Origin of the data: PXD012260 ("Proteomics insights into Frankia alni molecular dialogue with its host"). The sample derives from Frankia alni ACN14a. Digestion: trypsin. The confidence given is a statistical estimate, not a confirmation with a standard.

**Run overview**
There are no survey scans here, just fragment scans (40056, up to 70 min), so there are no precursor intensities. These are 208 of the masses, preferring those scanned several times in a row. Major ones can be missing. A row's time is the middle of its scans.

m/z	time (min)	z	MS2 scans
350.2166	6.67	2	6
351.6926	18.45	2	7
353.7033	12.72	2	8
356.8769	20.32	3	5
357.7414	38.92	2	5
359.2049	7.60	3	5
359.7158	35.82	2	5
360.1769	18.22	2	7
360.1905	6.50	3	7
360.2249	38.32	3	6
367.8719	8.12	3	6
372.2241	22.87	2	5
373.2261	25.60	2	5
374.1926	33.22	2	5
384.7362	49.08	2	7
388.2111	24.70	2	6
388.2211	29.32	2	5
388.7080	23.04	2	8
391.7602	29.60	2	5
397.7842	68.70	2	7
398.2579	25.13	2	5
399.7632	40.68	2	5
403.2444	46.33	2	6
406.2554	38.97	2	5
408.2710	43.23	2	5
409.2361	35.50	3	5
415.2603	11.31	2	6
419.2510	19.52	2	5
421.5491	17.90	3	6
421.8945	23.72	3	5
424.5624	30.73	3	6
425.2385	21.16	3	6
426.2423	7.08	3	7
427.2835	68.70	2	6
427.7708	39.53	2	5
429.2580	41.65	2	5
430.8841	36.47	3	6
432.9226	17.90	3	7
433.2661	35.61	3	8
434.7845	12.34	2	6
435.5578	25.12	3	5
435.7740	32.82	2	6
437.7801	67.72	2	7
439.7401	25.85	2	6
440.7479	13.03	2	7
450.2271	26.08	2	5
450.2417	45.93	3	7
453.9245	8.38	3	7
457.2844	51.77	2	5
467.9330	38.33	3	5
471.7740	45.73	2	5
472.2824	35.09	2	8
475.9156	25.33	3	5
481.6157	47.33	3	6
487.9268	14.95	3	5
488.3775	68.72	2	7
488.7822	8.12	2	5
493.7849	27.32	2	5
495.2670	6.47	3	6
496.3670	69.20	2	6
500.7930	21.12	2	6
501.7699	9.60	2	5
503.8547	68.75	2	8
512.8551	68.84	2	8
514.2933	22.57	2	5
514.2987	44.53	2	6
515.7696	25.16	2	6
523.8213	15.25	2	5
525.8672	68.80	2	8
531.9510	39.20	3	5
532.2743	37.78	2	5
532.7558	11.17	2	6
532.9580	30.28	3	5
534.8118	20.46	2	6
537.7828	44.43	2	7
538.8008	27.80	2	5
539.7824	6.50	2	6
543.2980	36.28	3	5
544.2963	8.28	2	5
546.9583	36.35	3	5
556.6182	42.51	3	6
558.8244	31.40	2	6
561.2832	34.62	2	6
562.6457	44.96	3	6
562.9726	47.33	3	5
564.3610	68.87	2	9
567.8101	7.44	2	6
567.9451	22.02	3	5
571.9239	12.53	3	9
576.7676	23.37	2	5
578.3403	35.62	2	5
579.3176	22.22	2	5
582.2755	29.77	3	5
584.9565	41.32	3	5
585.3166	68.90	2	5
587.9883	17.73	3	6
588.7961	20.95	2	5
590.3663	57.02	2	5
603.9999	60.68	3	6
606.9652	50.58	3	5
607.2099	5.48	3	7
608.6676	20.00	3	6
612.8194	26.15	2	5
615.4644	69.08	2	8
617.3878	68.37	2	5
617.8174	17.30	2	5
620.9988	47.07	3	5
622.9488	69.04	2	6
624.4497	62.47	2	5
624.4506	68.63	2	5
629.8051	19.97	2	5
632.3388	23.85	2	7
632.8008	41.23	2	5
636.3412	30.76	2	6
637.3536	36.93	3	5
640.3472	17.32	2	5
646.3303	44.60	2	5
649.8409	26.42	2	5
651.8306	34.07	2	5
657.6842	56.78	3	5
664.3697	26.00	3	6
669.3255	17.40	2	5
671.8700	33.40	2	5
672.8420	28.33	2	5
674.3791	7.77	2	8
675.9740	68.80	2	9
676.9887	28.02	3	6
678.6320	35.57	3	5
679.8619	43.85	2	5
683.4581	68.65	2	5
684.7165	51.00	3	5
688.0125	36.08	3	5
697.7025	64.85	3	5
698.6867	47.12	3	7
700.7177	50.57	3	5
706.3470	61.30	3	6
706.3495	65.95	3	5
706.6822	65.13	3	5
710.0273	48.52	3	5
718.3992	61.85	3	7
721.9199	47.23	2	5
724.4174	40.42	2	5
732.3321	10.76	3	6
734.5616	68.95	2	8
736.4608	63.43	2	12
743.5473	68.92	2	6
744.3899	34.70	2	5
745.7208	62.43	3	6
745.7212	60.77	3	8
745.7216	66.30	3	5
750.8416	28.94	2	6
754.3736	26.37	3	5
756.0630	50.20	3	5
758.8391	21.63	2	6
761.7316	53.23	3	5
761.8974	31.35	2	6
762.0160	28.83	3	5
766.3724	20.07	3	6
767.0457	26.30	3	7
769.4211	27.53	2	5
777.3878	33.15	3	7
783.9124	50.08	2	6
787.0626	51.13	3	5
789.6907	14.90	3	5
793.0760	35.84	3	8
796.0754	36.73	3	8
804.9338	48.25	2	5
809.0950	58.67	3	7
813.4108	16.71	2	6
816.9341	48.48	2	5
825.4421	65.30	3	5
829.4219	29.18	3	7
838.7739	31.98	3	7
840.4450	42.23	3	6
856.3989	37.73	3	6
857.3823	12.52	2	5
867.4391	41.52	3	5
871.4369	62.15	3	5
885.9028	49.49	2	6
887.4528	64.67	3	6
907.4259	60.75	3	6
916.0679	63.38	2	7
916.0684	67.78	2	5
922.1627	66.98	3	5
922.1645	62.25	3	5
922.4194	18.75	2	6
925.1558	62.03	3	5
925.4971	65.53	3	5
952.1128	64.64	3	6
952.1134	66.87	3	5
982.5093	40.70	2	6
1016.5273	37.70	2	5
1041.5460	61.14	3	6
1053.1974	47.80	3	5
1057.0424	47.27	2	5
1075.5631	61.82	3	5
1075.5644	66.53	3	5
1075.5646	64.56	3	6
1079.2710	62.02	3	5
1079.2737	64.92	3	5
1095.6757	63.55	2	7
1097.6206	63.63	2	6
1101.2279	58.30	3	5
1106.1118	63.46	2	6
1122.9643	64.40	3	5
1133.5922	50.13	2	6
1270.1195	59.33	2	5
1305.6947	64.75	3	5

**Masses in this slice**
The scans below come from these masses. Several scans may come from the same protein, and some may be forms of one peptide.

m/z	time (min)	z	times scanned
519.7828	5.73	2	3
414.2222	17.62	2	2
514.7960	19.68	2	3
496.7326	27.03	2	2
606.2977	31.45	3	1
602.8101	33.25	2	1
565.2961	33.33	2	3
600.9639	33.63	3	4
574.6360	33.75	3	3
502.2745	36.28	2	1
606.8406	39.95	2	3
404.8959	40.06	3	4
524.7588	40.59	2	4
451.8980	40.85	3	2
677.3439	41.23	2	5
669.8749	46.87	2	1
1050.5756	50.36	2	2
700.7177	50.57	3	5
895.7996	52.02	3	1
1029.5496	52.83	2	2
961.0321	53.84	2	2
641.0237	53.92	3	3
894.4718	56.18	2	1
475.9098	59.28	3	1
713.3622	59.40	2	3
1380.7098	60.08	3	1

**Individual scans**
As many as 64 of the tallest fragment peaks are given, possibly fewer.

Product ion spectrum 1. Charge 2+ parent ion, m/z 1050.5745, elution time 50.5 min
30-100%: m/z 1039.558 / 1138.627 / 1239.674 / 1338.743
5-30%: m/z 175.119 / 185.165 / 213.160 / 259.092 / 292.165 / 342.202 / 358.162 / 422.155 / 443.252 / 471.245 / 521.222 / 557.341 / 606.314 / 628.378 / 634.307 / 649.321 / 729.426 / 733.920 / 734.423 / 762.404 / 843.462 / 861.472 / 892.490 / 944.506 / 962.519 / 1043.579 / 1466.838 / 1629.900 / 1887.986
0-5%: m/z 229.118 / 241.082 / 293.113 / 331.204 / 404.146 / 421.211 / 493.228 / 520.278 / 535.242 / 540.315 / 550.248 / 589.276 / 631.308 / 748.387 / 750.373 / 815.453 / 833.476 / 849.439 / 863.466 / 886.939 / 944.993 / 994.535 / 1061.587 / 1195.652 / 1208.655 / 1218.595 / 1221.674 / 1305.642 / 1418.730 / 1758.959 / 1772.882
Peak annotations: {"175.119": "y1 +R", "557.341": "y5", "628.378": "y6 +A", "729.426": "y7 +T", "892.490": "y8 +Y", "1039.558": "y9 +F", "520.278": "y9(2+)", "1138.627": "y10 +V", "1239.674": "y11 +T", "1338.743": "y12 +V", "1466.838": "y13 +K", "733.920": "y13(2+)", "1629.900": "y14 +Y", "815.453": "y14(2+)", "1887.986": "y16 +EE", "944.506": "y16(2+)", "213.160": "b2 +IV", "342.202": "b3 +E", "471.245": "b4 +E", "634.307": "b5 +Y", "762.404": "b6 +K", "861.472": "b7 +V", "962.519": "b8 +T", "1061.587": "b9 +V", "1208.655": "b10 +F", "540.315": "y5-NH3", "1221.674": "y11-H2O", "843.462": "b7-H2O", "1043.579": "b9-H2O", "185.165": "a2", "443.252": "a4", "606.314": "a5", "833.476": "a7", "229.118": "internal VE", "241.082": "internal EE-H2O", "259.092": "internal EE", "292.165": "internal YK", "293.113": "internal EY", "358.162": "internal VEE", "404.146": "internal EEY-H2O", "421.211": "internal EYK", "422.155": "internal EEY", "521.222": "internal VEEY", "550.248": "internal EEYK", "734.423": "y13(2+)+i"}
Interpretation: IVEEYKVTVFYTAPTAIR [99%]

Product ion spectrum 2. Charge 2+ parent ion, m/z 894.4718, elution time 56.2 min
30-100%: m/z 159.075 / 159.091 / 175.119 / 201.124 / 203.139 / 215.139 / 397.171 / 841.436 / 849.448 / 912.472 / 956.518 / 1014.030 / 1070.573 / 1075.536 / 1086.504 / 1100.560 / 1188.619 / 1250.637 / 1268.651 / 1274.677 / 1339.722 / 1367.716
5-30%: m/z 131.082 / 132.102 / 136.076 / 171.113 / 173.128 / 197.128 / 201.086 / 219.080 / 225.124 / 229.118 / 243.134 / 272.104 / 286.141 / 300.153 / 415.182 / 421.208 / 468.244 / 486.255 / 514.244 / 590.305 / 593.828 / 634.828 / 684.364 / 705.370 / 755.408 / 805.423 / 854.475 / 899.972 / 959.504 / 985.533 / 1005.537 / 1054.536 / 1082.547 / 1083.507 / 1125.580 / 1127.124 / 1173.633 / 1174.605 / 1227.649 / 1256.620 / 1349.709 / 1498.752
Peak annotations: {"132.102": "y1 +L", "203.139": "y2 +A", "421.208": "y4 +MS", "959.504": "y9", "1173.633": "y11 +TL", "1274.677": "y12 +T", "243.134": "b2 +EL", "300.153": "b3 +G", "415.182": "b4 +D", "985.533": "b9", "1100.560": "b10 +D", "1268.651": "b12 +PA", "634.828": "b12(2+)", "1367.716": "b13 +V", "684.364": "b13(2+)", "1498.752": "b14 +M", "225.124": "b2-H2O", "397.171": "b4-H2O", "1082.547": "b10-H2O", "590.305": "b11-H2O(2+)", "1250.637": "b12-H2O", "1349.709": "b13-H2O", "215.139": "a2", "1339.722": "a13", "286.141": "internal LGD"}
Interpretation: ELGDVTTLRDPAVMSAL [90%]

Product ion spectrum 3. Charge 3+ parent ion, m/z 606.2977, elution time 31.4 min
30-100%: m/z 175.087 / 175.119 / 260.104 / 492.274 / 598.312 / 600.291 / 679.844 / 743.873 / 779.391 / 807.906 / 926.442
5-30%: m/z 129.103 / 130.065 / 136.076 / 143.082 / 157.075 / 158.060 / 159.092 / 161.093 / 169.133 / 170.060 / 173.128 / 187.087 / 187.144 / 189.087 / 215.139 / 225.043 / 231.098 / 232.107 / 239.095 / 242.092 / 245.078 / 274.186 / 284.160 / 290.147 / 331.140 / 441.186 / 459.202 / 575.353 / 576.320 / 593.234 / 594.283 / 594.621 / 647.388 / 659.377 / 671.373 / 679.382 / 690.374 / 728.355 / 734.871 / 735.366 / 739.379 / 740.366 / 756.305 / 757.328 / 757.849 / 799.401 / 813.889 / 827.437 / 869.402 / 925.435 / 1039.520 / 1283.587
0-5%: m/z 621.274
Peak annotations: {"175.119": "y1 +R", "575.353": "y5", "690.374": "y6 +D", "827.437": "y7 +H", "492.274": "y8(2+) +R", "598.312": "y10(2+) +PD", "679.844": "y11(2+) +Y", "743.873": "y12(2+) +Q", "779.391": "y13(2+) +A", "807.906": "y14(2+) +G", "260.104": "b2 +W[Oxidation]G", "331.140": "b3 +A", "459.202": "b4 +Q", "734.871": "y12-H2O(2+)", "735.366": "y12-NH3(2+)", "242.092": "b2-H2O", "441.186": "b4-H2O", "175.087": "a1", "232.107": "a2", "600.291": "prec-H2O(3+)", "621.274": "internal PDRHD", "136.076": "Imm-Y", "159.092": "Imm-W"}
Interpretation: W[Oxidation]GAQYPDRHDLSSLR [90%]

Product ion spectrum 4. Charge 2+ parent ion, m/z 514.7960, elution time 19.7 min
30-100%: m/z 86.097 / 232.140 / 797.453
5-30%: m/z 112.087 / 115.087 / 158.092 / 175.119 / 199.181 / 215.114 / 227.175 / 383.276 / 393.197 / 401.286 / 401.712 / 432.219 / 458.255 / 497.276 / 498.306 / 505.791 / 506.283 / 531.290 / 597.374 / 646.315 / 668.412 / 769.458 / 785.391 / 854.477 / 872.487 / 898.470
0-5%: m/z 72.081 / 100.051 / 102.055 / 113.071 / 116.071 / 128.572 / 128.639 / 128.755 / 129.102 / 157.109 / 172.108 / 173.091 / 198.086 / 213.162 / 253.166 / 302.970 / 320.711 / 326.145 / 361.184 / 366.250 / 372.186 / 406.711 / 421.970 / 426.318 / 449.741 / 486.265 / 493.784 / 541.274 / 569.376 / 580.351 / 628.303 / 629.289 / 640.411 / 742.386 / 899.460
Peak annotations: {"175.119": "y1 +R", "232.140": "y2 +G", "361.184": "y3 +E", "432.219": "y4 +A", "531.290": "y5 +V", "646.315": "y6 +D", "401.712": "y7(2+) +R", "458.255": "y8(2+) +L", "227.175": "b2 +LL", "383.276": "b3 +R", "498.306": "b4 +D", "597.374": "b5 +V", "668.412": "b6 +A", "797.453": "b7 +E", "854.477": "b8 +G", "157.109": "y1-H2O", "158.092": "y1-NH3", "215.114": "y2-NH3", "628.303": "y6-H2O", "629.289": "y6-NH3", "785.391": "y7-NH3", "393.197": "y7-NH3(2+)", "898.470": "y8-NH3", "449.741": "y8-NH3(2+)", "366.250": "b3-NH3", "580.351": "b5-NH3", "199.181": "a2", "569.376": "a5", "640.411": "a6", "769.458": "a7", "505.791": "prec-H2O(2+)", "506.283": "prec-NH3(2+)", "72.081": "Imm-V", "86.097": "Imm-L/I", "102.055": "Imm-E", "112.087": "Imm-R-NH3"}
Interpretation: LLRDVAEGR [99%]

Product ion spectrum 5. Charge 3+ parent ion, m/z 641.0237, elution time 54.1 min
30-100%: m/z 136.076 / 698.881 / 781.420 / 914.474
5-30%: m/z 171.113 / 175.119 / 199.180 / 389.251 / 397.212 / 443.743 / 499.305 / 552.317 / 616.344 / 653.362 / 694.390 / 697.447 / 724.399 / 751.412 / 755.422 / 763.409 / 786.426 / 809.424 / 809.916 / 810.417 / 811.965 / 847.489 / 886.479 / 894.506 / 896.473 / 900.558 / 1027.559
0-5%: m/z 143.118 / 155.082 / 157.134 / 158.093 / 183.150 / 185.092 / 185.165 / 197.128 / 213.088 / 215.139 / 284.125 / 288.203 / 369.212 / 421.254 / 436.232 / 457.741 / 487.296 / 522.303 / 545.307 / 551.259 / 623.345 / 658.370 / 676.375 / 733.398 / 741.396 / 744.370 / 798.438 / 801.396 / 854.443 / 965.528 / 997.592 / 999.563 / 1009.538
Peak annotations: {"175.119": "y1 +R", "288.203": "y2 +L", "389.251": "y3 +T", "552.317": "y4 +Y", "653.362": "y5 +T", "724.399": "y6 +A", "781.420": "y7 +G", "894.506": "y8 +L", "171.113": "b2 +GI", "421.254": "b4 +LH", "522.303": "b5 +T", "694.390": "b7 +TA", "751.412": "b8 +G", "914.474": "b9 +Y", "457.741": "b9(2+)", "1027.559": "b10 +L", "158.093": "y1-NH3", "763.409": "y7-H2O", "676.375": "b7-H2O", "733.398": "b8-H2O", "1009.538": "b10-H2O", "143.118": "a2", "886.479": "a9", "999.563": "a10", "197.128": "internal TL-H2O", "215.139": "internal TL", "136.076": "Imm-Y"}
Interpretation: GILHTTAGYLLGATYTLR [99%]

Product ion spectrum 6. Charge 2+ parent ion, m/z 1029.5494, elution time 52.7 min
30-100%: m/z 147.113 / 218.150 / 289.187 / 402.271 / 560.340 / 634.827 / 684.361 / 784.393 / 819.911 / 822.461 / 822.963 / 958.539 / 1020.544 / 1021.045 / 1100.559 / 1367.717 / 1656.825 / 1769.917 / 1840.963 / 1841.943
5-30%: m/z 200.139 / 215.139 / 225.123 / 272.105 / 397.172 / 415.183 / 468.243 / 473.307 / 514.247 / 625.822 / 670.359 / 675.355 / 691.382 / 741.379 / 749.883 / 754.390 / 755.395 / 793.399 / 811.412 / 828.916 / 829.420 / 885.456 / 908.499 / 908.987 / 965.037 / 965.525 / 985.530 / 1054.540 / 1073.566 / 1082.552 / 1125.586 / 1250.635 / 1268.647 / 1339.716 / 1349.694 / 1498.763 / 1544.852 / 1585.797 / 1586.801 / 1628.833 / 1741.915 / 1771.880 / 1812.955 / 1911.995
Against scan 2, the neutral mass is about 270.16 Da heavier. Shared peaks include scan 2's b4, b9, b10, b12, b12(2+), b13, b13(2+) and b14. Shifted by that mass: scan 2's y2 to 473.307 (y5 here), y12 to 1544.852 (y15 here).
Peak annotations: {"147.113": "y1 +K", "218.150": "y2 +A", "289.187": "y3 +A", "402.271": "y4 +L", "473.307": "y5 +A", "560.340": "y6 +S", "691.382": "y7 +M", "958.539": "y10 +PAV", "1073.566": "y11 +D", "1544.852": "y15", "822.461": "y16(2+) +V", "965.037": "y19(2+) +LGD", "415.183": "b4", "514.247": "b5 +V", "985.530": "b9", "1100.559": "b10 +D", "1268.647": "b12 +PA", "634.827": "b12(2+)", "1367.717": "b13 +V", "684.361": "b13(2+)", "1498.763": "b14 +M", "749.883": "b14(2+)", "1585.797": "b15 +S", "793.399": "b15(2+)", "1656.825": "b16 +A", "828.916": "b16(2+)", "1769.917": "b17 +L", "885.456": "b17(2+)", "1840.963": "b18 +A", "1911.995": "b19 +A", "200.139": "y2-H2O", "1741.915": "y17-NH3", "225.123": "b2-H2O", "397.172": "b4-H2O", "811.412": "b8-H2O", "1082.552": "b10-H2O", "1250.635": "b12-H2O", "625.822": "b12-H2O(2+)", "1349.694": "b13-H2O", "675.355": "b13-H2O(2+)", "784.393": "b15-H2O(2+)", "819.911": "b16-H2O(2+)", "215.139": "a2", "1339.716": "a13", "1628.833": "a16", "1812.955": "a18", "1020.544": "prec-H2O(2+)", "1021.045": "prec-NH3(2+)", "822.963": "y16(2+)+i", "829.420": "b16(2+)+i", "1586.801": "b15+i"}
Interpretation: ELGDVTTLRDPAVMSALAAK [99%]

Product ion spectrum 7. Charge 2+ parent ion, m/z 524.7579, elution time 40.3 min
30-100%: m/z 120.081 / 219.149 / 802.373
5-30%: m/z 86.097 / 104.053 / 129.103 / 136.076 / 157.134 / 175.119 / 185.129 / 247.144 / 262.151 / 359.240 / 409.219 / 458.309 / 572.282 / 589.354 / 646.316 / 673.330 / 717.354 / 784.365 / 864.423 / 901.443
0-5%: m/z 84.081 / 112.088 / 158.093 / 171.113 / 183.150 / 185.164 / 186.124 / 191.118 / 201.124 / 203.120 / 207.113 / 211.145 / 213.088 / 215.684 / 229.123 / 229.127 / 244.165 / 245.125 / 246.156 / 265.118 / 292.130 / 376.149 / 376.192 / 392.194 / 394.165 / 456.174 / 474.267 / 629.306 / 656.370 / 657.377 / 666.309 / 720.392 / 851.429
Peak annotations: {"175.119": "y1 +R", "262.151": "y2 +S", "409.219": "y3 +F", "572.282": "y4 +Y", "673.330": "y5 +T", "802.373": "y6 +E", "901.443": "y7 +V", "247.144": "b2 +FV", "158.093": "y1-NH3", "245.125": "y2-NH3", "392.194": "y3-NH3", "784.365": "y6-H2O", "219.149": "a2", "265.118": "internal TY", "112.088": "Imm-R-NH3", "120.081": "Imm-F", "136.076": "Imm-Y"}
Interpretation: FVETYFSR [99%]

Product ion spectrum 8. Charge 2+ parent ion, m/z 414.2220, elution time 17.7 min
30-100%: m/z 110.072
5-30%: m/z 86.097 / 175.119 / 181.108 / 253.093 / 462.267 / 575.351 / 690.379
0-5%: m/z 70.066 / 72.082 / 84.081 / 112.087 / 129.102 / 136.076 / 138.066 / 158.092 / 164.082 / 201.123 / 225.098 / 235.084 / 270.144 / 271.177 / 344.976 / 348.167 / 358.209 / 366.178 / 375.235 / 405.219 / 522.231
Compared with scan 3, the neutral mass is about 989.44 Da lighter. The peaks in common include that scan's y1, y5 and y6.
Peak annotations: {"175.119": "y1 +R", "375.235": "y3 +SL", "462.267": "y4 +S", "575.351": "y5 +L", "690.379": "y6 +D", "253.093": "b2 +HD", "366.178": "b3 +L", "158.092": "y1-NH3", "271.177": "y2-NH3", "358.209": "y3-NH3", "235.084": "b2-H2O", "348.167": "b3-H2O", "522.231": "b5-H2O", "225.098": "a2", "405.219": "prec-H2O(2+)", "201.123": "internal LS", "86.097": "Imm-L/I", "110.072": "Imm-H", "112.087": "Imm-R-NH3"}
Interpretation: HDLSSLR [99%]

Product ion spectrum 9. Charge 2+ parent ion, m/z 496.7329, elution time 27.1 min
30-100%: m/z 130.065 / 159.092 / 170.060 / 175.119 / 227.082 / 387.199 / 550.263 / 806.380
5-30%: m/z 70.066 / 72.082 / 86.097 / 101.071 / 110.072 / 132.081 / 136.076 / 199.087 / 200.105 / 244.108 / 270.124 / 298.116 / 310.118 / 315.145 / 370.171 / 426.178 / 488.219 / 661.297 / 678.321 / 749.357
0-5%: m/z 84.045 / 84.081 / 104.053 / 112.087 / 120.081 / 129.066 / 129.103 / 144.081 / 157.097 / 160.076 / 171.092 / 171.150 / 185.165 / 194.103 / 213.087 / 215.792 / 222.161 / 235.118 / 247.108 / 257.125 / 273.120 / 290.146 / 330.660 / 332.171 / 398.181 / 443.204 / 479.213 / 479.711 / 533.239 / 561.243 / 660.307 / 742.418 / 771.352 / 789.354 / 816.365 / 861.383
Peak annotations: {"175.119": "y1 +R", "290.146": "y2 +D", "387.199": "y3 +P", "550.263": "y4 +Y", "678.321": "y5 +Q", "749.357": "y6 +A", "806.380": "y7 +G", "244.108": "b2 +WG", "315.145": "b3 +A", "443.204": "b4 +Q", "273.120": "y2-NH3", "370.171": "y3-NH3", "533.239": "y4-NH3", "660.307": "y5-H2O", "661.297": "y5-NH3", "330.660": "y5-H2O(2+)", "789.354": "y7-NH3", "426.178": "b4-NH3", "488.219": "prec-NH3(2+)", "129.066": "internal GA", "200.105": "internal AQ", "213.087": "internal PD", "257.125": "internal GAQ", "70.066": "Imm-P", "84.045": "Imm-Q-NH3", "101.071": "Imm-Q", "112.087": "Imm-R-NH3", "136.076": "Imm-Y", "159.092": "Imm-W"}
Interpretation: WGAQYPDR [99%]

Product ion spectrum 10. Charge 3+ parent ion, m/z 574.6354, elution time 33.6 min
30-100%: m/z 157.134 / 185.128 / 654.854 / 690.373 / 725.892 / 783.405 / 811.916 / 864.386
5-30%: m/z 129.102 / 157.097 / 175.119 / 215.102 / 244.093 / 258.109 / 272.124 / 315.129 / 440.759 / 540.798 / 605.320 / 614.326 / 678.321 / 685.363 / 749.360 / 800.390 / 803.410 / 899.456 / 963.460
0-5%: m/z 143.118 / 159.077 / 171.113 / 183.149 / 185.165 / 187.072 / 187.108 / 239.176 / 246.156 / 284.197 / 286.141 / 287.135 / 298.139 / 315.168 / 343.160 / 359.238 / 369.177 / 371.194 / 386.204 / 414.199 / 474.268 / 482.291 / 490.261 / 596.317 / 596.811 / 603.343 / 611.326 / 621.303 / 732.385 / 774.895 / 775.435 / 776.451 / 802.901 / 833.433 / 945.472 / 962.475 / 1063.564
Peak annotations: {"175.119": "y1 +R", "246.156": "y2 +A", "611.326": "y5 +EHV", "440.759": "y7(2+) +LR", "540.798": "y9(2+) +AE", "605.320": "y10(2+) +E", "654.854": "y11(2+) +V", "690.373": "y12(2+) +A", "725.892": "y13(2+) +A", "783.405": "y14(2+) +D", "811.916": "y15(2+) +G", "157.097": "b2 +VG", "272.124": "b3 +D", "343.160": "b4 +A", "414.199": "b5 +A", "1063.564": "y9-NH3", "596.317": "y10-H2O(2+)", "596.811": "y10-NH3(2+)", "774.895": "y14-NH3(2+)", "129.102": "a2", "315.168": "a4", "386.204": "a5", "143.118": "internal AV-CO", "159.077": "internal DA-CO", "171.113": "internal AV", "187.072": "internal DA", "244.093": "internal GDA", "258.109": "internal DAA", "315.129": "internal GDAA", "371.194": "internal AAVE"}
Interpretation: VGDAAVEAELREHVAR [99%]
Probable second peptide in the scan: ALVDAGM[Oxidation]DIAR (2+, m/z 574.29): b2 185.128, b3 284.197, y3 359.238, y4 474.268, y5 621.303, y6 678.321, y7 749.360, y8 864.386, y9 963.460

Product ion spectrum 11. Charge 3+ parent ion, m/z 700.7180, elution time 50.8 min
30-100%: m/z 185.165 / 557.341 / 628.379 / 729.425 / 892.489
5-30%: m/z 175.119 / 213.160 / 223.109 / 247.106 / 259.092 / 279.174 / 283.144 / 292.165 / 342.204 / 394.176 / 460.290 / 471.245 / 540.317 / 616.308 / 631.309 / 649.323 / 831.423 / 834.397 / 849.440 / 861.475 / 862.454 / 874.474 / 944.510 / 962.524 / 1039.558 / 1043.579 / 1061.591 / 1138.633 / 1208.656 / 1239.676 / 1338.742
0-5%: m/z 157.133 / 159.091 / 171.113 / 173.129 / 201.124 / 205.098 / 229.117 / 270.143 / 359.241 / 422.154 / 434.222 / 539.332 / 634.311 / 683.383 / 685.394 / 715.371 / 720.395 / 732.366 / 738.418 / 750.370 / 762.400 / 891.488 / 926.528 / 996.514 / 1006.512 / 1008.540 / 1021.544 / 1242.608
The same neutral mass as scan 1, at another charge and at about the same time. Shared peaks include scan 1's y5, y6, y7, y8, y9, y10, y11 and y12.
Peak annotations: {"175.119": "y1 +R", "359.241": "y3 +AI", "460.290": "y4 +T", "557.341": "y5 +P", "279.174": "y5(2+)", "628.379": "y6 +A", "729.425": "y7 +T", "892.489": "y8 +Y", "1039.558": "y9 +F", "1138.633": "y10 +V", "1239.676": "y11 +T", "1338.742": "y12 +V", "213.160": "b2 +IV", "342.204": "b3 +E", "471.245": "b4 +E", "634.311": "b5 +Y", "762.400": "b6 +K", "861.475": "b7 +V", "962.524": "b8 +T", "1061.591": "b9 +V", "1208.656": "b10 +F", "539.332": "y5-H2O", "540.317": "y5-NH3", "874.474": "y8-H2O", "1021.544": "y9-H2O", "1043.579": "b9-H2O", "862.454": "b15-H2O(2+)", "185.165": "a2", "173.129": "internal VT-CO", "201.124": "internal VT", "229.117": "internal VE", "259.092": "internal EE", "270.143": "internal TAP", "292.165": "internal YK", "422.154": "internal EEY"}
Interpretation: IVEEYKVTVFYTAPTAIR [99%]

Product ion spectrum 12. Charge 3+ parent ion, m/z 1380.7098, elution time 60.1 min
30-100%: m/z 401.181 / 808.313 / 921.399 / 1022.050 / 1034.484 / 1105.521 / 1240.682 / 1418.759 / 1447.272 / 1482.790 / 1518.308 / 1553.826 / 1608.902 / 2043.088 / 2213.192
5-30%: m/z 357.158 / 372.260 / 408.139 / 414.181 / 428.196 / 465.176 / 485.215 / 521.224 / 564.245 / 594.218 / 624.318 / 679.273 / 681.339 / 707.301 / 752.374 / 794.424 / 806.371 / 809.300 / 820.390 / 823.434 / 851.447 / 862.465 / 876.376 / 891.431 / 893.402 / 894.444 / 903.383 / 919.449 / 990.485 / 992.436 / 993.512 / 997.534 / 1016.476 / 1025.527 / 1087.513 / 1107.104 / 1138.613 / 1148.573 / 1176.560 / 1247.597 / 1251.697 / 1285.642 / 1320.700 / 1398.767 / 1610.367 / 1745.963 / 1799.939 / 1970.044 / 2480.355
Peak annotations: {"372.260": "y3 +KPK", "862.465": "y9", "1025.527": "y10 +Y", "1138.613": "y11 +L", "1251.697": "y12 +I", "1398.767": "y13 +F", "1608.902": "y15 +PL", "1745.963": "y16 +H", "2043.088": "y19 +PAE", "1022.050": "y19(2+)", "2213.192": "y21 +GL", "1107.104": "y21(2+)", "2480.355": "y24 +PAV", "1240.682": "y24(2+)", "1320.700": "y25(2+) +C[Carbamidomethyl]", "1418.759": "y27(2+) +PV", "1447.272": "y28(2+) +G", "1482.790": "y29(2+) +A", "1518.308": "y30(2+) +A", "1553.826": "y31(2+) +A", "1610.367": "y32(2+) +L", "401.181": "b3 +DVW", "564.245": "b4 +Y", "679.273": "b5 +D", "808.313": "b6 +E", "921.399": "b7 +L", "1034.484": "b8 +L", "1105.521": "b9 +A", "1176.560": "b10 +A", "1247.597": "b11 +A", "903.383": "b7-H2O", "1016.476": "b8-H2O", "1087.513": "b9-H2O", "893.402": "a7", "357.158": "internal PVC[Carbamidomethyl]", "408.139": "internal YDE", "414.181": "internal GPVC[Carbamidomethyl]", "428.196": "internal VC[Carbamidomethyl]PA", "465.176": "internal WYD", "521.224": "internal YDEL", "594.218": "internal WYDE", "624.318": "internal PVC[Carbamidomethyl]PAV"}
Interpretation: DVWYDELLAAAGPVC[Carbamidomethyl]PAVGLPAEHPLFILYSSGSTAKPK [99%]

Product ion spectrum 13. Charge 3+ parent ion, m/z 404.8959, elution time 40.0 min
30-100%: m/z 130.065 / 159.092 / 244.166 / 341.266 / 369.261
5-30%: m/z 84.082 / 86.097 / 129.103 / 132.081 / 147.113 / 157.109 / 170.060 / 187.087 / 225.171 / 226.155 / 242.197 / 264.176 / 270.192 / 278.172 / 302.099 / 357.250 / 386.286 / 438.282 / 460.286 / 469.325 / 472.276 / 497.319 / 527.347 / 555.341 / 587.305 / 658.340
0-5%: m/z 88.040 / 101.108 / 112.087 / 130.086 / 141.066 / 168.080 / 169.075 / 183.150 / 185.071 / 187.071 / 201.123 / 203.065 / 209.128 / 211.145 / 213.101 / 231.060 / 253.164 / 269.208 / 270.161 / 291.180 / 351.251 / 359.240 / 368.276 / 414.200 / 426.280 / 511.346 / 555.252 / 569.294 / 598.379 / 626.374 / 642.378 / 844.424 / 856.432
Peak annotations: {"147.113": "y1 +K", "244.166": "y2 +P", "357.250": "y3 +L", "472.276": "y4 +D", "587.305": "y5 +D", "658.340": "y6 +A", "844.424": "y7 +W", "270.192": "b2 +RI", "369.261": "b3 +V", "555.341": "b4 +W", "278.172": "b4(2+)", "626.374": "b5 +A", "856.432": "b7 +DD", "129.103": "y1-H2O", "130.086": "y1-NH3", "226.155": "y2-H2O", "569.294": "y5-H2O", "414.200": "y7-NH3(2+)", "253.164": "b2-NH3", "351.251": "b3-H2O", "242.197": "a2", "341.266": "a3", "527.347": "a4", "598.379": "a5", "183.150": "internal LP-CO", "187.071": "internal AD", "203.065": "internal DD-CO", "211.145": "internal LP", "231.060": "internal DD", "302.099": "internal ADD", "84.082": "Imm-K-NH3", "86.097": "Imm-L/I", "88.040": "Imm-D", "101.108": "Imm-K", "112.087": "Imm-R-NH3", "159.092": "Imm-W"}
Interpretation: RIVWADDLPK [99%]

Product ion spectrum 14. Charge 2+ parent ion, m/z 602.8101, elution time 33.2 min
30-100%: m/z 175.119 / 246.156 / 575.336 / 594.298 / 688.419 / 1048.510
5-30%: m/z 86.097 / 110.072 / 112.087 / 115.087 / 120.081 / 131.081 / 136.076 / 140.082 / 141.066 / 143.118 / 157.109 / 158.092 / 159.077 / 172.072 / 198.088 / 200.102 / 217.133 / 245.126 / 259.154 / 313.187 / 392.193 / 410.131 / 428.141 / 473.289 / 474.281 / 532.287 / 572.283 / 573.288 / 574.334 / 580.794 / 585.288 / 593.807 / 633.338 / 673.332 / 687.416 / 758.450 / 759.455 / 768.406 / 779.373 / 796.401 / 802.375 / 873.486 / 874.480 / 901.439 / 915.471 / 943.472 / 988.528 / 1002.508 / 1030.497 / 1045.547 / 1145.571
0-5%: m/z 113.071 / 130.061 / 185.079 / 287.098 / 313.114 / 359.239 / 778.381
Compared with scan 7, this peptide measures about 156.10 Da heavier. Recurring here: that scan's y1, y4, y5, y6 and y7.
Peak annotations: {"175.119": "y1 +R", "572.283": "y4 +YFS", "673.332": "y5 +T", "802.375": "y6 +E", "901.439": "y7 +V", "1048.510": "y8 +F", "532.287": "b4", "633.338": "b5 +T", "796.401": "b6 +Y", "943.472": "b7 +F", "1030.497": "b8 +S", "157.109": "y1-H2O", "158.092": "y1-NH3", "245.126": "y2-NH3", "392.193": "y3-NH3", "778.381": "b6-H2O", "779.373": "b6-NH3", "768.406": "a6", "915.471": "a7", "1002.508": "a8", "593.807": "prec-H2O(2+)", "594.298": "prec-NH3(2+)", "112.087": "Imm-R-NH3", "120.081": "Imm-F", "136.076": "Imm-Y"}
Interpretation: RFVETYFSR [99%]

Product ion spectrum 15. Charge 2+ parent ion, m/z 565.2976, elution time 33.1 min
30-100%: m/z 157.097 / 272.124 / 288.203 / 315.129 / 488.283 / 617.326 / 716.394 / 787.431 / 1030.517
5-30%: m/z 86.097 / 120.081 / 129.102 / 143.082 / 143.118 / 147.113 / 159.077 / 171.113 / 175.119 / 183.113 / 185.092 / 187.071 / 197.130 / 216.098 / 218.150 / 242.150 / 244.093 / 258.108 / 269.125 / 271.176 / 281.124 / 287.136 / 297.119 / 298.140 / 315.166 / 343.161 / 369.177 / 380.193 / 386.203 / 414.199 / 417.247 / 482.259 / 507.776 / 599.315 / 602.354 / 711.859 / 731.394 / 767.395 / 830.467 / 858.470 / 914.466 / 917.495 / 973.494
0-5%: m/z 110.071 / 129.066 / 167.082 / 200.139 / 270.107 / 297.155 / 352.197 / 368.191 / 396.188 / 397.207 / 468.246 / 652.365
Against scan 10, the neutral mass is about 592.30 Da lighter. The peaks in common include scan 10's b2, b3, b4, b5 and y1.
Peak annotations: {"175.119": "y1 +R", "288.203": "y2 +L", "417.247": "y3 +E", "488.283": "y4 +A", "617.326": "y5 +E", "716.394": "y6 +V", "787.431": "y7 +A", "858.470": "y8 +A", "973.494": "y9 +D", "1030.517": "y10 +G", "157.097": "b2 +VG", "272.124": "b3 +D", "343.161": "b4 +A", "414.199": "b5 +A", "271.176": "y2-NH3", "599.315": "y5-H2O", "396.188": "b5-H2O", "129.102": "a2", "315.166": "a4", "386.203": "a5", "143.082": "internal AA", "143.118": "internal AV-CO", "159.077": "internal DA-CO", "171.113": "internal AV", "187.071": "internal DA", "242.150": "internal AAV", "244.093": "internal GDA", "258.108": "internal DAA", "315.129": "internal GDAA", "86.097": "Imm-L/I"}
Interpretation: VGDAAVEAELR [99%]

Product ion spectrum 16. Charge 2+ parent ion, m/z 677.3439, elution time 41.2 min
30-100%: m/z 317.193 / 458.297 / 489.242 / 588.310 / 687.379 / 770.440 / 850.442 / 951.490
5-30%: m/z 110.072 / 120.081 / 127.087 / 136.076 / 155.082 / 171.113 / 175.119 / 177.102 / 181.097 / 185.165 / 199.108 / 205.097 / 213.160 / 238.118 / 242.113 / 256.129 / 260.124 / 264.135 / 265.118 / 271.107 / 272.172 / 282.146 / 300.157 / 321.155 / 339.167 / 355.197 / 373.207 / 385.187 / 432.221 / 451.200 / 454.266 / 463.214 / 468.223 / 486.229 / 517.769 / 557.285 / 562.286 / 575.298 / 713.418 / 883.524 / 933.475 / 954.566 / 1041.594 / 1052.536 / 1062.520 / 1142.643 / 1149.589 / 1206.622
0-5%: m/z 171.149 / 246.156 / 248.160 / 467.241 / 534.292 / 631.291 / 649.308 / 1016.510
Peak annotations: {"175.119": "y1 +R", "246.156": "y2 +A", "317.193": "y3 +A", "432.221": "y4 +D", "489.242": "y5 +G", "588.310": "y6 +V", "687.379": "y7 +V", "850.442": "y8 +Y", "951.490": "y9 +T", "1052.536": "y10 +T", "1149.589": "y11 +P", "575.298": "y11(2+)", "1206.622": "y12 +G", "205.097": "b2 +FG", "933.475": "y9-H2O", "467.241": "y9-H2O(2+)", "517.769": "y10-H2O(2+)", "385.187": "b4-H2O", "177.102": "a2", "127.087": "internal GP-CO", "155.082": "internal GP", "171.113": "internal PT-CO", "181.097": "internal PT-H2O", "199.108": "internal PT", "238.118": "internal GPT-H2O", "256.129": "internal GPT", "265.118": "internal TY", "282.146": "internal PTT-H2O", "300.157": "internal PTT", "562.286": "internal PTTYV", "120.081": "Imm-F", "136.076": "Imm-Y"}
Interpretation: FGPTTYVVGDAAR [99%]
Probable second peptide in the scan: VLTSALGPSAPLTK (2+, m/z 677.90): b2 213.160, y2 248.160, y4 458.297, y7 713.418, y8 770.440, y9 883.524, y10 954.566, y11 1041.594, y12 1142.643

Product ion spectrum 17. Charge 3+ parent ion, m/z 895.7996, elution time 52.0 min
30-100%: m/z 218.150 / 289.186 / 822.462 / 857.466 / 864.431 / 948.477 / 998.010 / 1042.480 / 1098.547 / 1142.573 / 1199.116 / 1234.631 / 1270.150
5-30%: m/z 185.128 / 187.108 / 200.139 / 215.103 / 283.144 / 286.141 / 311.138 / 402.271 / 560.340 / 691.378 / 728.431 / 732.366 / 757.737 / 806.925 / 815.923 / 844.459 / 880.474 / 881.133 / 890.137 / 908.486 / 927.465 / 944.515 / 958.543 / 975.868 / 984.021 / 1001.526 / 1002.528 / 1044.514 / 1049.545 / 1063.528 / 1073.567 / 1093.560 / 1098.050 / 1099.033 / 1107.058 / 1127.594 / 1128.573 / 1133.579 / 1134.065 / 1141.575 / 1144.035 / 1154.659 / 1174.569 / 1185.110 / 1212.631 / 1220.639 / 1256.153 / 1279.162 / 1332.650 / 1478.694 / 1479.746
Against scan 6, the neutral mass is about 627.29 Da heavier. Shared peaks include that scan's y2, y3, y4, y6, y7, y10, y11 and y16(2+). Shifted by that mass, divided by the ion's charge: that scan's b4 to 1042.480 (b10 here), b12(2+) to 948.477 (b18(2+) here), b13(2+) to 998.010 (b19(2+) here), b14(2+) to 1063.528 (b20(2+) here), b15(2+) to 1107.058 (b21(2+) here).
Peak annotations: {"218.150": "y2 +AK", "289.186": "y3 +A", "402.271": "y4 +L", "560.340": "y6 +SA", "691.378": "y7 +M", "958.543": "y10 +PAV", "1073.567": "y11 +D", "822.462": "y16(2+)", "908.486": "y18(2+) +GD", "215.103": "b2 +DV", "286.141": "b3 +A", "927.465": "b9", "1042.480": "b10 +D", "806.925": "b15(2+)", "864.431": "b16(2+) +D", "948.477": "b18(2+) +PA", "998.010": "b19(2+) +V", "1063.528": "b20(2+) +M", "1107.058": "b21(2+) +S", "1142.573": "b22(2+) +A", "1199.116": "b23(2+) +L", "1234.631": "b24(2+) +A", "1270.150": "b25(2+) +A", "200.139": "y2-H2O", "844.459": "y9-NH3", "1212.631": "y12-NH3", "1127.594": "y22-NH3(2+)", "1098.050": "b21-H2O(2+)", "1098.547": "b21-NH3(2+)", "1133.579": "b22-H2O(2+)", "1134.065": "b22-NH3(2+)", "187.108": "a2", "890.137": "prec-NH3(3+)", "185.128": "internal AL"}
Interpretation: DVAEGRELGDVTTLRDPAVMSALAAK [99%]

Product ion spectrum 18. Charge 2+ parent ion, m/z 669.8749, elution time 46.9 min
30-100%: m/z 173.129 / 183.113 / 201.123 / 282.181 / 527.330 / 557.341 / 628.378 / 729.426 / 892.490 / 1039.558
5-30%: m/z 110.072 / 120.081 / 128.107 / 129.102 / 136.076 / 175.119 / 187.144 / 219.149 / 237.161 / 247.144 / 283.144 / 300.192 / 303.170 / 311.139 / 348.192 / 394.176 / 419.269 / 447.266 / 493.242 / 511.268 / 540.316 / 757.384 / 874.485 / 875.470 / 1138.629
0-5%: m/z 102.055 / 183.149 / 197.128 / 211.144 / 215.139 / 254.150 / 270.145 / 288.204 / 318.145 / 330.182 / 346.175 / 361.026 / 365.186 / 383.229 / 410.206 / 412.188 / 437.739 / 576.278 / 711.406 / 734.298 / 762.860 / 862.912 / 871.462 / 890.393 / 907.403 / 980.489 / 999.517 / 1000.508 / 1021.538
Compared with scan 11, the neutral mass is about 761.40 Da lighter. Recurring here: scan 11's y1, y5, y6, y7, y8, y9 and y10. Moved by the same mass: scan 11's b8 to 201.123 (b2 here), b9 to 300.192 (b3 here), b10 to 447.266 (b4 here).
Peak annotations: {"175.119": "y1 +R", "288.204": "y2 +I", "557.341": "y5 +PTA", "628.378": "y6 +A", "729.426": "y7 +T", "892.490": "y8 +Y", "1039.558": "y9 +F", "1138.629": "y10 +V", "201.123": "b2 +VT", "300.192": "b3 +V", "447.266": "b4 +F", "540.316": "y5-NH3", "874.485": "y8-H2O", "875.470": "y8-NH3", "437.739": "y8-H2O(2+)", "183.113": "b2-H2O", "282.181": "b3-H2O", "173.129": "a2", "419.269": "a4", "219.149": "internal VF-CO", "247.144": "internal VF", "270.145": "internal TAP", "283.144": "internal FY-CO", "311.139": "internal FY", "330.182": "internal TVF-H2O", "348.192": "internal TVF", "383.229": "internal PTAI", "394.176": "internal FYT-H2O", "410.206": "internal VFY", "412.188": "internal FYT", "120.081": "Imm-F", "136.076": "Imm-Y"}
Interpretation: VTVFYTAPTAIR [99%]
Probable second peptide in the scan: QPHSWDVGVEIDDPGVVR (3+, m/z 669.00): y5 527.330, y7 757.384, b8 907.403, y9 999.517

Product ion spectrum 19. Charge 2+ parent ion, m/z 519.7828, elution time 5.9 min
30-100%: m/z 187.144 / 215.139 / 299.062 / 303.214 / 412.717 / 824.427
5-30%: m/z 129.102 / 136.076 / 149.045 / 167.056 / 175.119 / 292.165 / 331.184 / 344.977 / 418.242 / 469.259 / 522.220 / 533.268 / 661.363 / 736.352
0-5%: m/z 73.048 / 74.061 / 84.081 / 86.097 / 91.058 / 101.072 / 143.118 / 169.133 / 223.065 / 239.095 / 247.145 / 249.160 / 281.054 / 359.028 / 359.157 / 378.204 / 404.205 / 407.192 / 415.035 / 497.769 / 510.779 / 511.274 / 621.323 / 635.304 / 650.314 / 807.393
Peak annotations: {"175.119": "y1 +R", "303.214": "y2 +K", "418.242": "y3 +D", "533.268": "y4 +D", "661.363": "y5 +K", "331.184": "y5(2+)", "824.427": "y6 +Y", "412.717": "y6(2+)", "469.259": "y7(2+) +L", "215.139": "b2 +TL", "378.204": "b3 +Y", "621.323": "b5 +KD", "736.352": "b6 +D", "807.393": "y6-NH3", "404.205": "y6-NH3(2+)", "74.061": "a1", "187.144": "a2", "510.779": "prec-H2O(2+)", "511.274": "prec-NH3(2+)", "292.165": "internal YK", "359.157": "internal KDD", "407.192": "internal YKD", "522.220": "internal YKDD", "84.081": "Imm-K-NH3", "86.097": "Imm-L/I", "136.076": "Imm-Y"}
Interpretation: TLYKDDKR [99%]

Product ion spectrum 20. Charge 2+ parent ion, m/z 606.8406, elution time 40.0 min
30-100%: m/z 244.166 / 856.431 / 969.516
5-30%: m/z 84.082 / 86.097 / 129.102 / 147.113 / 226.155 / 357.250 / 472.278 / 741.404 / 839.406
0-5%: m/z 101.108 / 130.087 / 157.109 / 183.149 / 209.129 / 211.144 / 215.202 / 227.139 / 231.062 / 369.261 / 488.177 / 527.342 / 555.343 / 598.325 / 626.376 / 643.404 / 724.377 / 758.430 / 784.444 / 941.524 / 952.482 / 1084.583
The same neutral mass as scan 13, in a different charge state and at about the same time. The peaks in common include that scan's b3, b4, b5, b7, y1, y2, y3 and y4.
Peak annotations: {"147.113": "y1 +K", "244.166": "y2 +P", "357.250": "y3 +L", "472.278": "y4 +D", "369.261": "b3 +RIV", "555.343": "b4 +W", "626.376": "b5 +A", "741.404": "b6 +D", "856.431": "b7 +D", "969.516": "b8 +L", "129.102": "y1-H2O", "130.087": "y1-NH3", "226.155": "y2-H2O", "227.139": "y2-NH3", "724.377": "b6-NH3", "839.406": "b7-NH3", "952.482": "b8-NH3", "527.342": "a4", "941.524": "a8", "598.325": "prec-NH3(2+)", "183.149": "internal LP-CO", "211.144": "internal LP", "231.062": "internal DD", "488.177": "internal WADD", "84.082": "Imm-K-NH3", "86.097": "Imm-L/I", "101.108": "Imm-K"}
Interpretation: RIVWADDLPK [99%]

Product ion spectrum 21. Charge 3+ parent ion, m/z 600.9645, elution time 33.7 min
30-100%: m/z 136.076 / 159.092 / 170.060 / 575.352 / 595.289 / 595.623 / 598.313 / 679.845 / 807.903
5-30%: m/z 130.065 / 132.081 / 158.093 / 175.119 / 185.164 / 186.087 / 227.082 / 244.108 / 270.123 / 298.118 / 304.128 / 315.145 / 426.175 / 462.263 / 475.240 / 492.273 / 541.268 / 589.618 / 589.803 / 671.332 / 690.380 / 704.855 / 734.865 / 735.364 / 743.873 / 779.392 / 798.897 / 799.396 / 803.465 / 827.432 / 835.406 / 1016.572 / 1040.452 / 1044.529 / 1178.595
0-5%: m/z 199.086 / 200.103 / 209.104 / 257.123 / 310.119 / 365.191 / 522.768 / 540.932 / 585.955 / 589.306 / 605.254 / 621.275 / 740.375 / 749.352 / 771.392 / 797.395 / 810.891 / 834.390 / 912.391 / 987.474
Relative to scan 3, this peptide measures about 16.00 Da lighter. Recurring here: scan 3's y6, y7, y8(2+), y10(2+), y11(2+), y12(2+), y13(2+) and y14(2+). Shifted by that mass: scan 3's b2 to 244.108, b3 to 315.145.
Peak annotations: {"175.119": "y1 +R", "462.263": "y4 +SSL", "575.352": "y5 +L", "690.380": "y6 +D", "827.432": "y7 +H", "492.273": "y8(2+) +R", "598.313": "y10(2+) +PD", "679.845": "y11(2+) +Y", "743.873": "y12(2+) +Q", "779.392": "y13(2+) +A", "807.903": "y14(2+) +G", "244.108": "b2 +WG", "315.145": "b3 +A", "158.093": "y1-NH3", "541.268": "y9-NH3(2+)", "1178.595": "y10-NH3", "589.306": "y10-H2O(2+)", "589.803": "y10-NH3(2+)", "671.332": "y11-NH3(2+)", "734.865": "y12-H2O(2+)", "735.364": "y12-NH3(2+)", "798.897": "y14-H2O(2+)", "799.396": "y14-NH3(2+)", "426.175": "b4-NH3", "605.254": "b10-NH3(2+)", "595.289": "prec-NH3(3+)", "200.103": "internal AQ", "257.123": "internal GAQ", "621.275": "internal PDRHD", "136.076": "Imm-Y", "159.092": "Imm-W", "595.623": "prec-NH3(3+)+i"}
Interpretation: WGAQYPDRHDLSSLR [99%]

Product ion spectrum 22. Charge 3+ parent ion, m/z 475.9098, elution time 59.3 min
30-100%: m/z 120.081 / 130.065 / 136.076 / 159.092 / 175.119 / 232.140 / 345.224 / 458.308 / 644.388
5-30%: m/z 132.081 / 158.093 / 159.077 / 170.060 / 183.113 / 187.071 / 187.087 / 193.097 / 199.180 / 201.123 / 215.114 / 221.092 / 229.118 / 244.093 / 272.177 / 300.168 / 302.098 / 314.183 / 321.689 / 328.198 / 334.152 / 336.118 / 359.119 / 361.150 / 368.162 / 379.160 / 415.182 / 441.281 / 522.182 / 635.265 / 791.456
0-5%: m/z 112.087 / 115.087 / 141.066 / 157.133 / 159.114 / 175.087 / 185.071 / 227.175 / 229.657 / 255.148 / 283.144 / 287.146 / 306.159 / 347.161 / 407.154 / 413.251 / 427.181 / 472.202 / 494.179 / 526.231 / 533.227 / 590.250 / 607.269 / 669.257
Peak annotations: {"175.119": "y1 +R", "232.140": "y2 +G", "345.224": "y3 +I", "458.308": "y4 +I", "229.657": "y4(2+)", "644.388": "y5 +W", "791.456": "y6 +F", "229.118": "b2 +LD", "415.182": "b4 +AD", "472.202": "b5 +G", "635.265": "b6 +Y", "158.093": "y1-NH3", "215.114": "y2-NH3", "328.198": "y3-NH3", "441.281": "y4-NH3", "314.183": "y5-NH3(2+)", "201.123": "a2", "607.269": "a6", "159.077": "internal DA-CO", "187.071": "internal DA", "193.097": "internal GY-CO", "199.180": "internal II-CO", "221.092": "internal GY", "227.175": "internal II", "244.093": "internal ADG", "302.098": "internal DAD", "306.159": "internal FW-CO", "334.152": "internal FW", "336.118": "internal DGY", "359.119": "internal DADG", "368.162": "internal GYF", "407.154": "internal ADGY", "112.087": "Imm-R-NH3", "120.081": "Imm-F", "136.076": "Imm-Y", "159.092": "Imm-W"}
Interpretation: LDADGYFWIIGR [99%]

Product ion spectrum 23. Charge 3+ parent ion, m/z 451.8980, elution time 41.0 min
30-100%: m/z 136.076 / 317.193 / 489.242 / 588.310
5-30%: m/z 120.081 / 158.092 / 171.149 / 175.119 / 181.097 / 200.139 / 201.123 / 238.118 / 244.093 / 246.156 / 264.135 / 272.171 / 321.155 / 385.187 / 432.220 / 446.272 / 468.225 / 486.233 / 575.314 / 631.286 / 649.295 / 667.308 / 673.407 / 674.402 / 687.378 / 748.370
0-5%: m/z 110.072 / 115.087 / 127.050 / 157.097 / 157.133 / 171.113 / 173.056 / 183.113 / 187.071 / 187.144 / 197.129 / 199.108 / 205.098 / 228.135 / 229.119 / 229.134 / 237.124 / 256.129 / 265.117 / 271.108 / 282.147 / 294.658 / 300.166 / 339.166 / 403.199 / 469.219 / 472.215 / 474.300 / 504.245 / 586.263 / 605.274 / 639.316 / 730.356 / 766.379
The same neutral mass as scan 16, in a different charge state and at about the same time. Shared peaks include scan 16's b2, y1, y2, y3, y4, y5, y6 and y7.
Peak annotations: {"175.119": "y1 +R", "246.156": "y2 +A", "317.193": "y3 +A", "432.220": "y4 +D", "489.242": "y5 +G", "588.310": "y6 +V", "294.658": "y6(2+)", "687.378": "y7 +V", "205.098": "b2 +FG", "403.199": "b4 +PT", "504.245": "b5 +T", "667.308": "b6 +Y", "766.379": "b7 +V", "158.092": "y1-NH3", "300.166": "y3-NH3", "472.215": "y5-NH3", "385.187": "b4-H2O", "486.233": "b5-H2O", "649.295": "b6-H2O", "748.370": "b7-H2O", "639.316": "a6", "157.097": "internal VG", "171.113": "internal PT-CO", "173.056": "internal GD", "181.097": "internal PT-H2O", "187.071": "internal DA", "199.108": "internal PT", "237.124": "internal TY-CO", "238.118": "internal GPT-H2O", "244.093": "internal GDA", "256.129": "internal GPT", "265.117": "internal TY", "120.081": "Imm-F", "136.076": "Imm-Y"}
Interpretation: FGPTTYVVGDAAR [99%]

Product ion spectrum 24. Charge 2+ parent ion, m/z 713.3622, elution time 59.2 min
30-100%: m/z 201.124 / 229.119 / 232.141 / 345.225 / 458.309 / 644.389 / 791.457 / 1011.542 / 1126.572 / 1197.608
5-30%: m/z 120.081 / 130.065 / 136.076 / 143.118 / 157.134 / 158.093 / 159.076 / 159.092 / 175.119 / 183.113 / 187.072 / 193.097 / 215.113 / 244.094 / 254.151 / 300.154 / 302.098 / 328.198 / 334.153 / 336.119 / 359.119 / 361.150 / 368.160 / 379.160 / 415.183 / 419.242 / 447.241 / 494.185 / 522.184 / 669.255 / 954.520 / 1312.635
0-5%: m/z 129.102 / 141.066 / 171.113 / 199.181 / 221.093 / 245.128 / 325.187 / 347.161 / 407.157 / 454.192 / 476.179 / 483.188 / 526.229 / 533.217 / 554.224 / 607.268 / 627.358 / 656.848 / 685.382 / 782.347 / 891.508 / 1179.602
The same neutral mass as scan 22, at another charge and at about the same time. Shared peaks include that scan's b2, b4, y1, y2, y3, y4, y5 and y6.
Peak annotations: {"175.119": "y1 +R", "232.141": "y2 +G", "345.225": "y3 +I", "458.309": "y4 +I", "644.389": "y5 +W", "791.457": "y6 +F", "954.520": "y7 +Y", "1011.542": "y8 +G", "1126.572": "y9 +D", "1197.608": "y10 +A", "1312.635": "y11 +D", "229.119": "b2 +LD", "300.154": "b3 +A", "415.183": "b4 +D", "158.093": "y1-NH3", "215.113": "y2-NH3", "328.198": "y3-NH3", "627.358": "y5-NH3", "1179.602": "y10-H2O", "454.192": "b5-H2O", "201.124": "a2", "143.118": "internal IG-CO", "159.076": "internal DA-CO", "171.113": "internal IG", "187.072": "internal DA", "193.097": "internal GY-CO", "221.093": "internal GY", "244.094": "internal ADG", "302.098": "internal DAD", "334.153": "internal FW", "336.119": "internal DGY", "359.119": "internal DADG", "368.160": "internal GYF", "407.157": "internal ADGY", "447.241": "internal FWI", "483.188": "internal DGYF", "120.081": "Imm-F", "136.076": "Imm-Y", "159.092": "Imm-W"}
Interpretation: LDADGYFWIIGR [99%]

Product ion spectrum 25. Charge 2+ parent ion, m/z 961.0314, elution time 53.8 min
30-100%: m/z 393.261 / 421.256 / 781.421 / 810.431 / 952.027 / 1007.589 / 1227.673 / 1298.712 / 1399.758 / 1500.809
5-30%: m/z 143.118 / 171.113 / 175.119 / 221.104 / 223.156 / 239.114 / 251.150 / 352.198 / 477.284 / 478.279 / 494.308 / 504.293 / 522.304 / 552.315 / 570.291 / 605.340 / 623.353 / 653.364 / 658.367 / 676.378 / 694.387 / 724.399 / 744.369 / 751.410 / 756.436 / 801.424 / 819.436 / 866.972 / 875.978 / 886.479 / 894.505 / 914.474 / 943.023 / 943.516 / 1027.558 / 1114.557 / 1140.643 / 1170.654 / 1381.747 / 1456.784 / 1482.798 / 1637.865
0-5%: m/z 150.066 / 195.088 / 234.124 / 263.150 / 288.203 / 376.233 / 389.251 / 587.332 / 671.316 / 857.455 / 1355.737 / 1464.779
The same neutral mass as scan 5, in a different charge state and at about the same time. The peaks in common include that scan's y1, y2, y3, y4, y5, y6, y7 and y8.
Peak annotations: {"175.119": "y1 +R", "288.203": "y2 +L", "389.251": "y3 +T", "552.315": "y4 +Y", "653.364": "y5 +T", "724.399": "y6 +A", "781.421": "y7 +G", "894.505": "y8 +L", "1007.589": "y9 +L", "504.293": "y9(2+)", "1170.654": "y10 +Y", "1227.673": "y11 +G", "1298.712": "y12 +A", "1399.758": "y13 +T", "1500.809": "y14 +T", "1637.865": "y15 +H", "819.436": "y15(2+)", "875.978": "y16(2+) +L", "171.113": "b2 +GI", "421.256": "b4 +LH", "522.304": "b5 +T", "623.353": "b6 +T", "694.387": "b7 +A", "751.410": "b8 +G", "914.474": "b9 +Y", "1027.558": "b10 +L", "1140.643": "b11 +L", "1381.747": "y13-H2O", "1482.798": "y14-H2O", "810.431": "y15-H2O(2+)", "866.972": "y16-H2O(2+)", "605.340": "b6-H2O", "676.378": "b7-H2O", "143.118": "a2", "393.261": "a4", "494.308": "a5", "886.479": "a9", "952.027": "prec-H2O(2+)", "221.104": "internal HT-H2O", "223.156": "internal LH-CO", "239.114": "internal HT", "251.150": "internal LH", "352.198": "internal LHT"}
Interpretation: GILHTTAGYLLGATYTLR [99%]

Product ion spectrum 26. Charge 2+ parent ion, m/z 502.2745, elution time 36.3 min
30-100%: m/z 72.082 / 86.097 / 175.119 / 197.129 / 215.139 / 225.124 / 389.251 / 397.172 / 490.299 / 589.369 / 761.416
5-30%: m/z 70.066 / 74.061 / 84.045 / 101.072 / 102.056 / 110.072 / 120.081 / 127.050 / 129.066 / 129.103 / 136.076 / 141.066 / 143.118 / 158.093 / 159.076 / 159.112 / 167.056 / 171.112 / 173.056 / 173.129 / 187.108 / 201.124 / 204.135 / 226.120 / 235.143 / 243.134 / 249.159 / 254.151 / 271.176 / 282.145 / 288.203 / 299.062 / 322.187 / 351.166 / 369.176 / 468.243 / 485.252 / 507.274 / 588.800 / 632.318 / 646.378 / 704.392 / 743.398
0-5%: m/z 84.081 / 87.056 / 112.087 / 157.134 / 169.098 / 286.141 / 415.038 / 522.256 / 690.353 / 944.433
Peak annotations: {"175.119": "y1 +R", "288.203": "y2 +L", "389.251": "y3 +T", "490.299": "y4 +T", "589.369": "y5 +V", "704.392": "y6 +D", "761.416": "y7 +G", "243.134": "b2 +EL", "158.093": "y1-NH3", "271.176": "y2-NH3", "743.398": "y7-H2O", "225.124": "b2-H2O", "282.145": "b3-H2O", "397.172": "b4-H2O", "102.056": "a1", "215.139": "a2", "143.118": "internal LG-CO", "171.112": "internal LG", "173.056": "internal GD", "173.129": "internal VT-CO", "201.124": "internal VT", "286.141": "internal LGD", "72.082": "Imm-V", "74.061": "Imm-T", "84.045": "Imm-E-H2O", "86.097": "Imm-L/I", "112.087": "Imm-R-NH3"}
Interpretation: ELGDVTTLR [99%]

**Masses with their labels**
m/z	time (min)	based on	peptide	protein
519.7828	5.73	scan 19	TLYKDDKR	acs
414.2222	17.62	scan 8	HDLSSLR	acs
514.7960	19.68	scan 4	LLRDVAEGR	acs
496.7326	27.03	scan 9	WGAQYPDR	acs
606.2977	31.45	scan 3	W[Oxidation]GAQYPDRHDLSSLR	acs
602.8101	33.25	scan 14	RFVETYFSR	acs
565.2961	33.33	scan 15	VGDAAVEAELR	acs
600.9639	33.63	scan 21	WGAQYPDRHDLSSLR	acs
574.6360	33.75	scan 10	VGDAAVEAELREHVAR	acs
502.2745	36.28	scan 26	ELGDVTTLR	acs
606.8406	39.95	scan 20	RIVWADDLPK	acs
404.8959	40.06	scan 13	RIVWADDLPK	acs
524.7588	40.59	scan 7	FVETYFSR	acs
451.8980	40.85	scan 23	FGPTTYVVGDAAR	acs
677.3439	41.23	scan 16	FGPTTYVVGDAAR	acs
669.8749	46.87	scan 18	VTVFYTAPTAIR	acs
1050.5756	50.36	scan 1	IVEEYKVTVFYTAPTAIR	acs
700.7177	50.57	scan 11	IVEEYKVTVFYTAPTAIR	acs
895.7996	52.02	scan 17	DVAEGRELGDVTTLRDPAVMSALAAK	acs
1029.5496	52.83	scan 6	ELGDVTTLRDPAVMSALAAK	acs
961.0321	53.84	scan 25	GILHTTAGYLLGATYTLR	acs
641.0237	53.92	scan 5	GILHTTAGYLLGATYTLR	acs
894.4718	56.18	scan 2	ELGDVTTLRDPAVMSAL	acs
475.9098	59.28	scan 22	LDADGYFWIIGR	acs
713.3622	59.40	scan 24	LDADGYFWIIGR	acs
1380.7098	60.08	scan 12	DVWYDELLAAAGPVC[Carbamidomethyl]PAVGLPAEHPLFILYSSGSTAKPK	acs

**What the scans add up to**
- Scans 1, 2, 3, 4, 5, 6, 7, 8, 9, 10, 11, 12, 13, 14, 15, 16, 17, 18, 19, 20, 21, 22, 23, 24, 25 and 26: 20 peptides of Acetate--CoA ligase (acs, Q0RDF8). These scans cover residues 275-331, 387-404, 409-423, 517-557, 612-627, 637-646 and 656-684 of its 692 residues.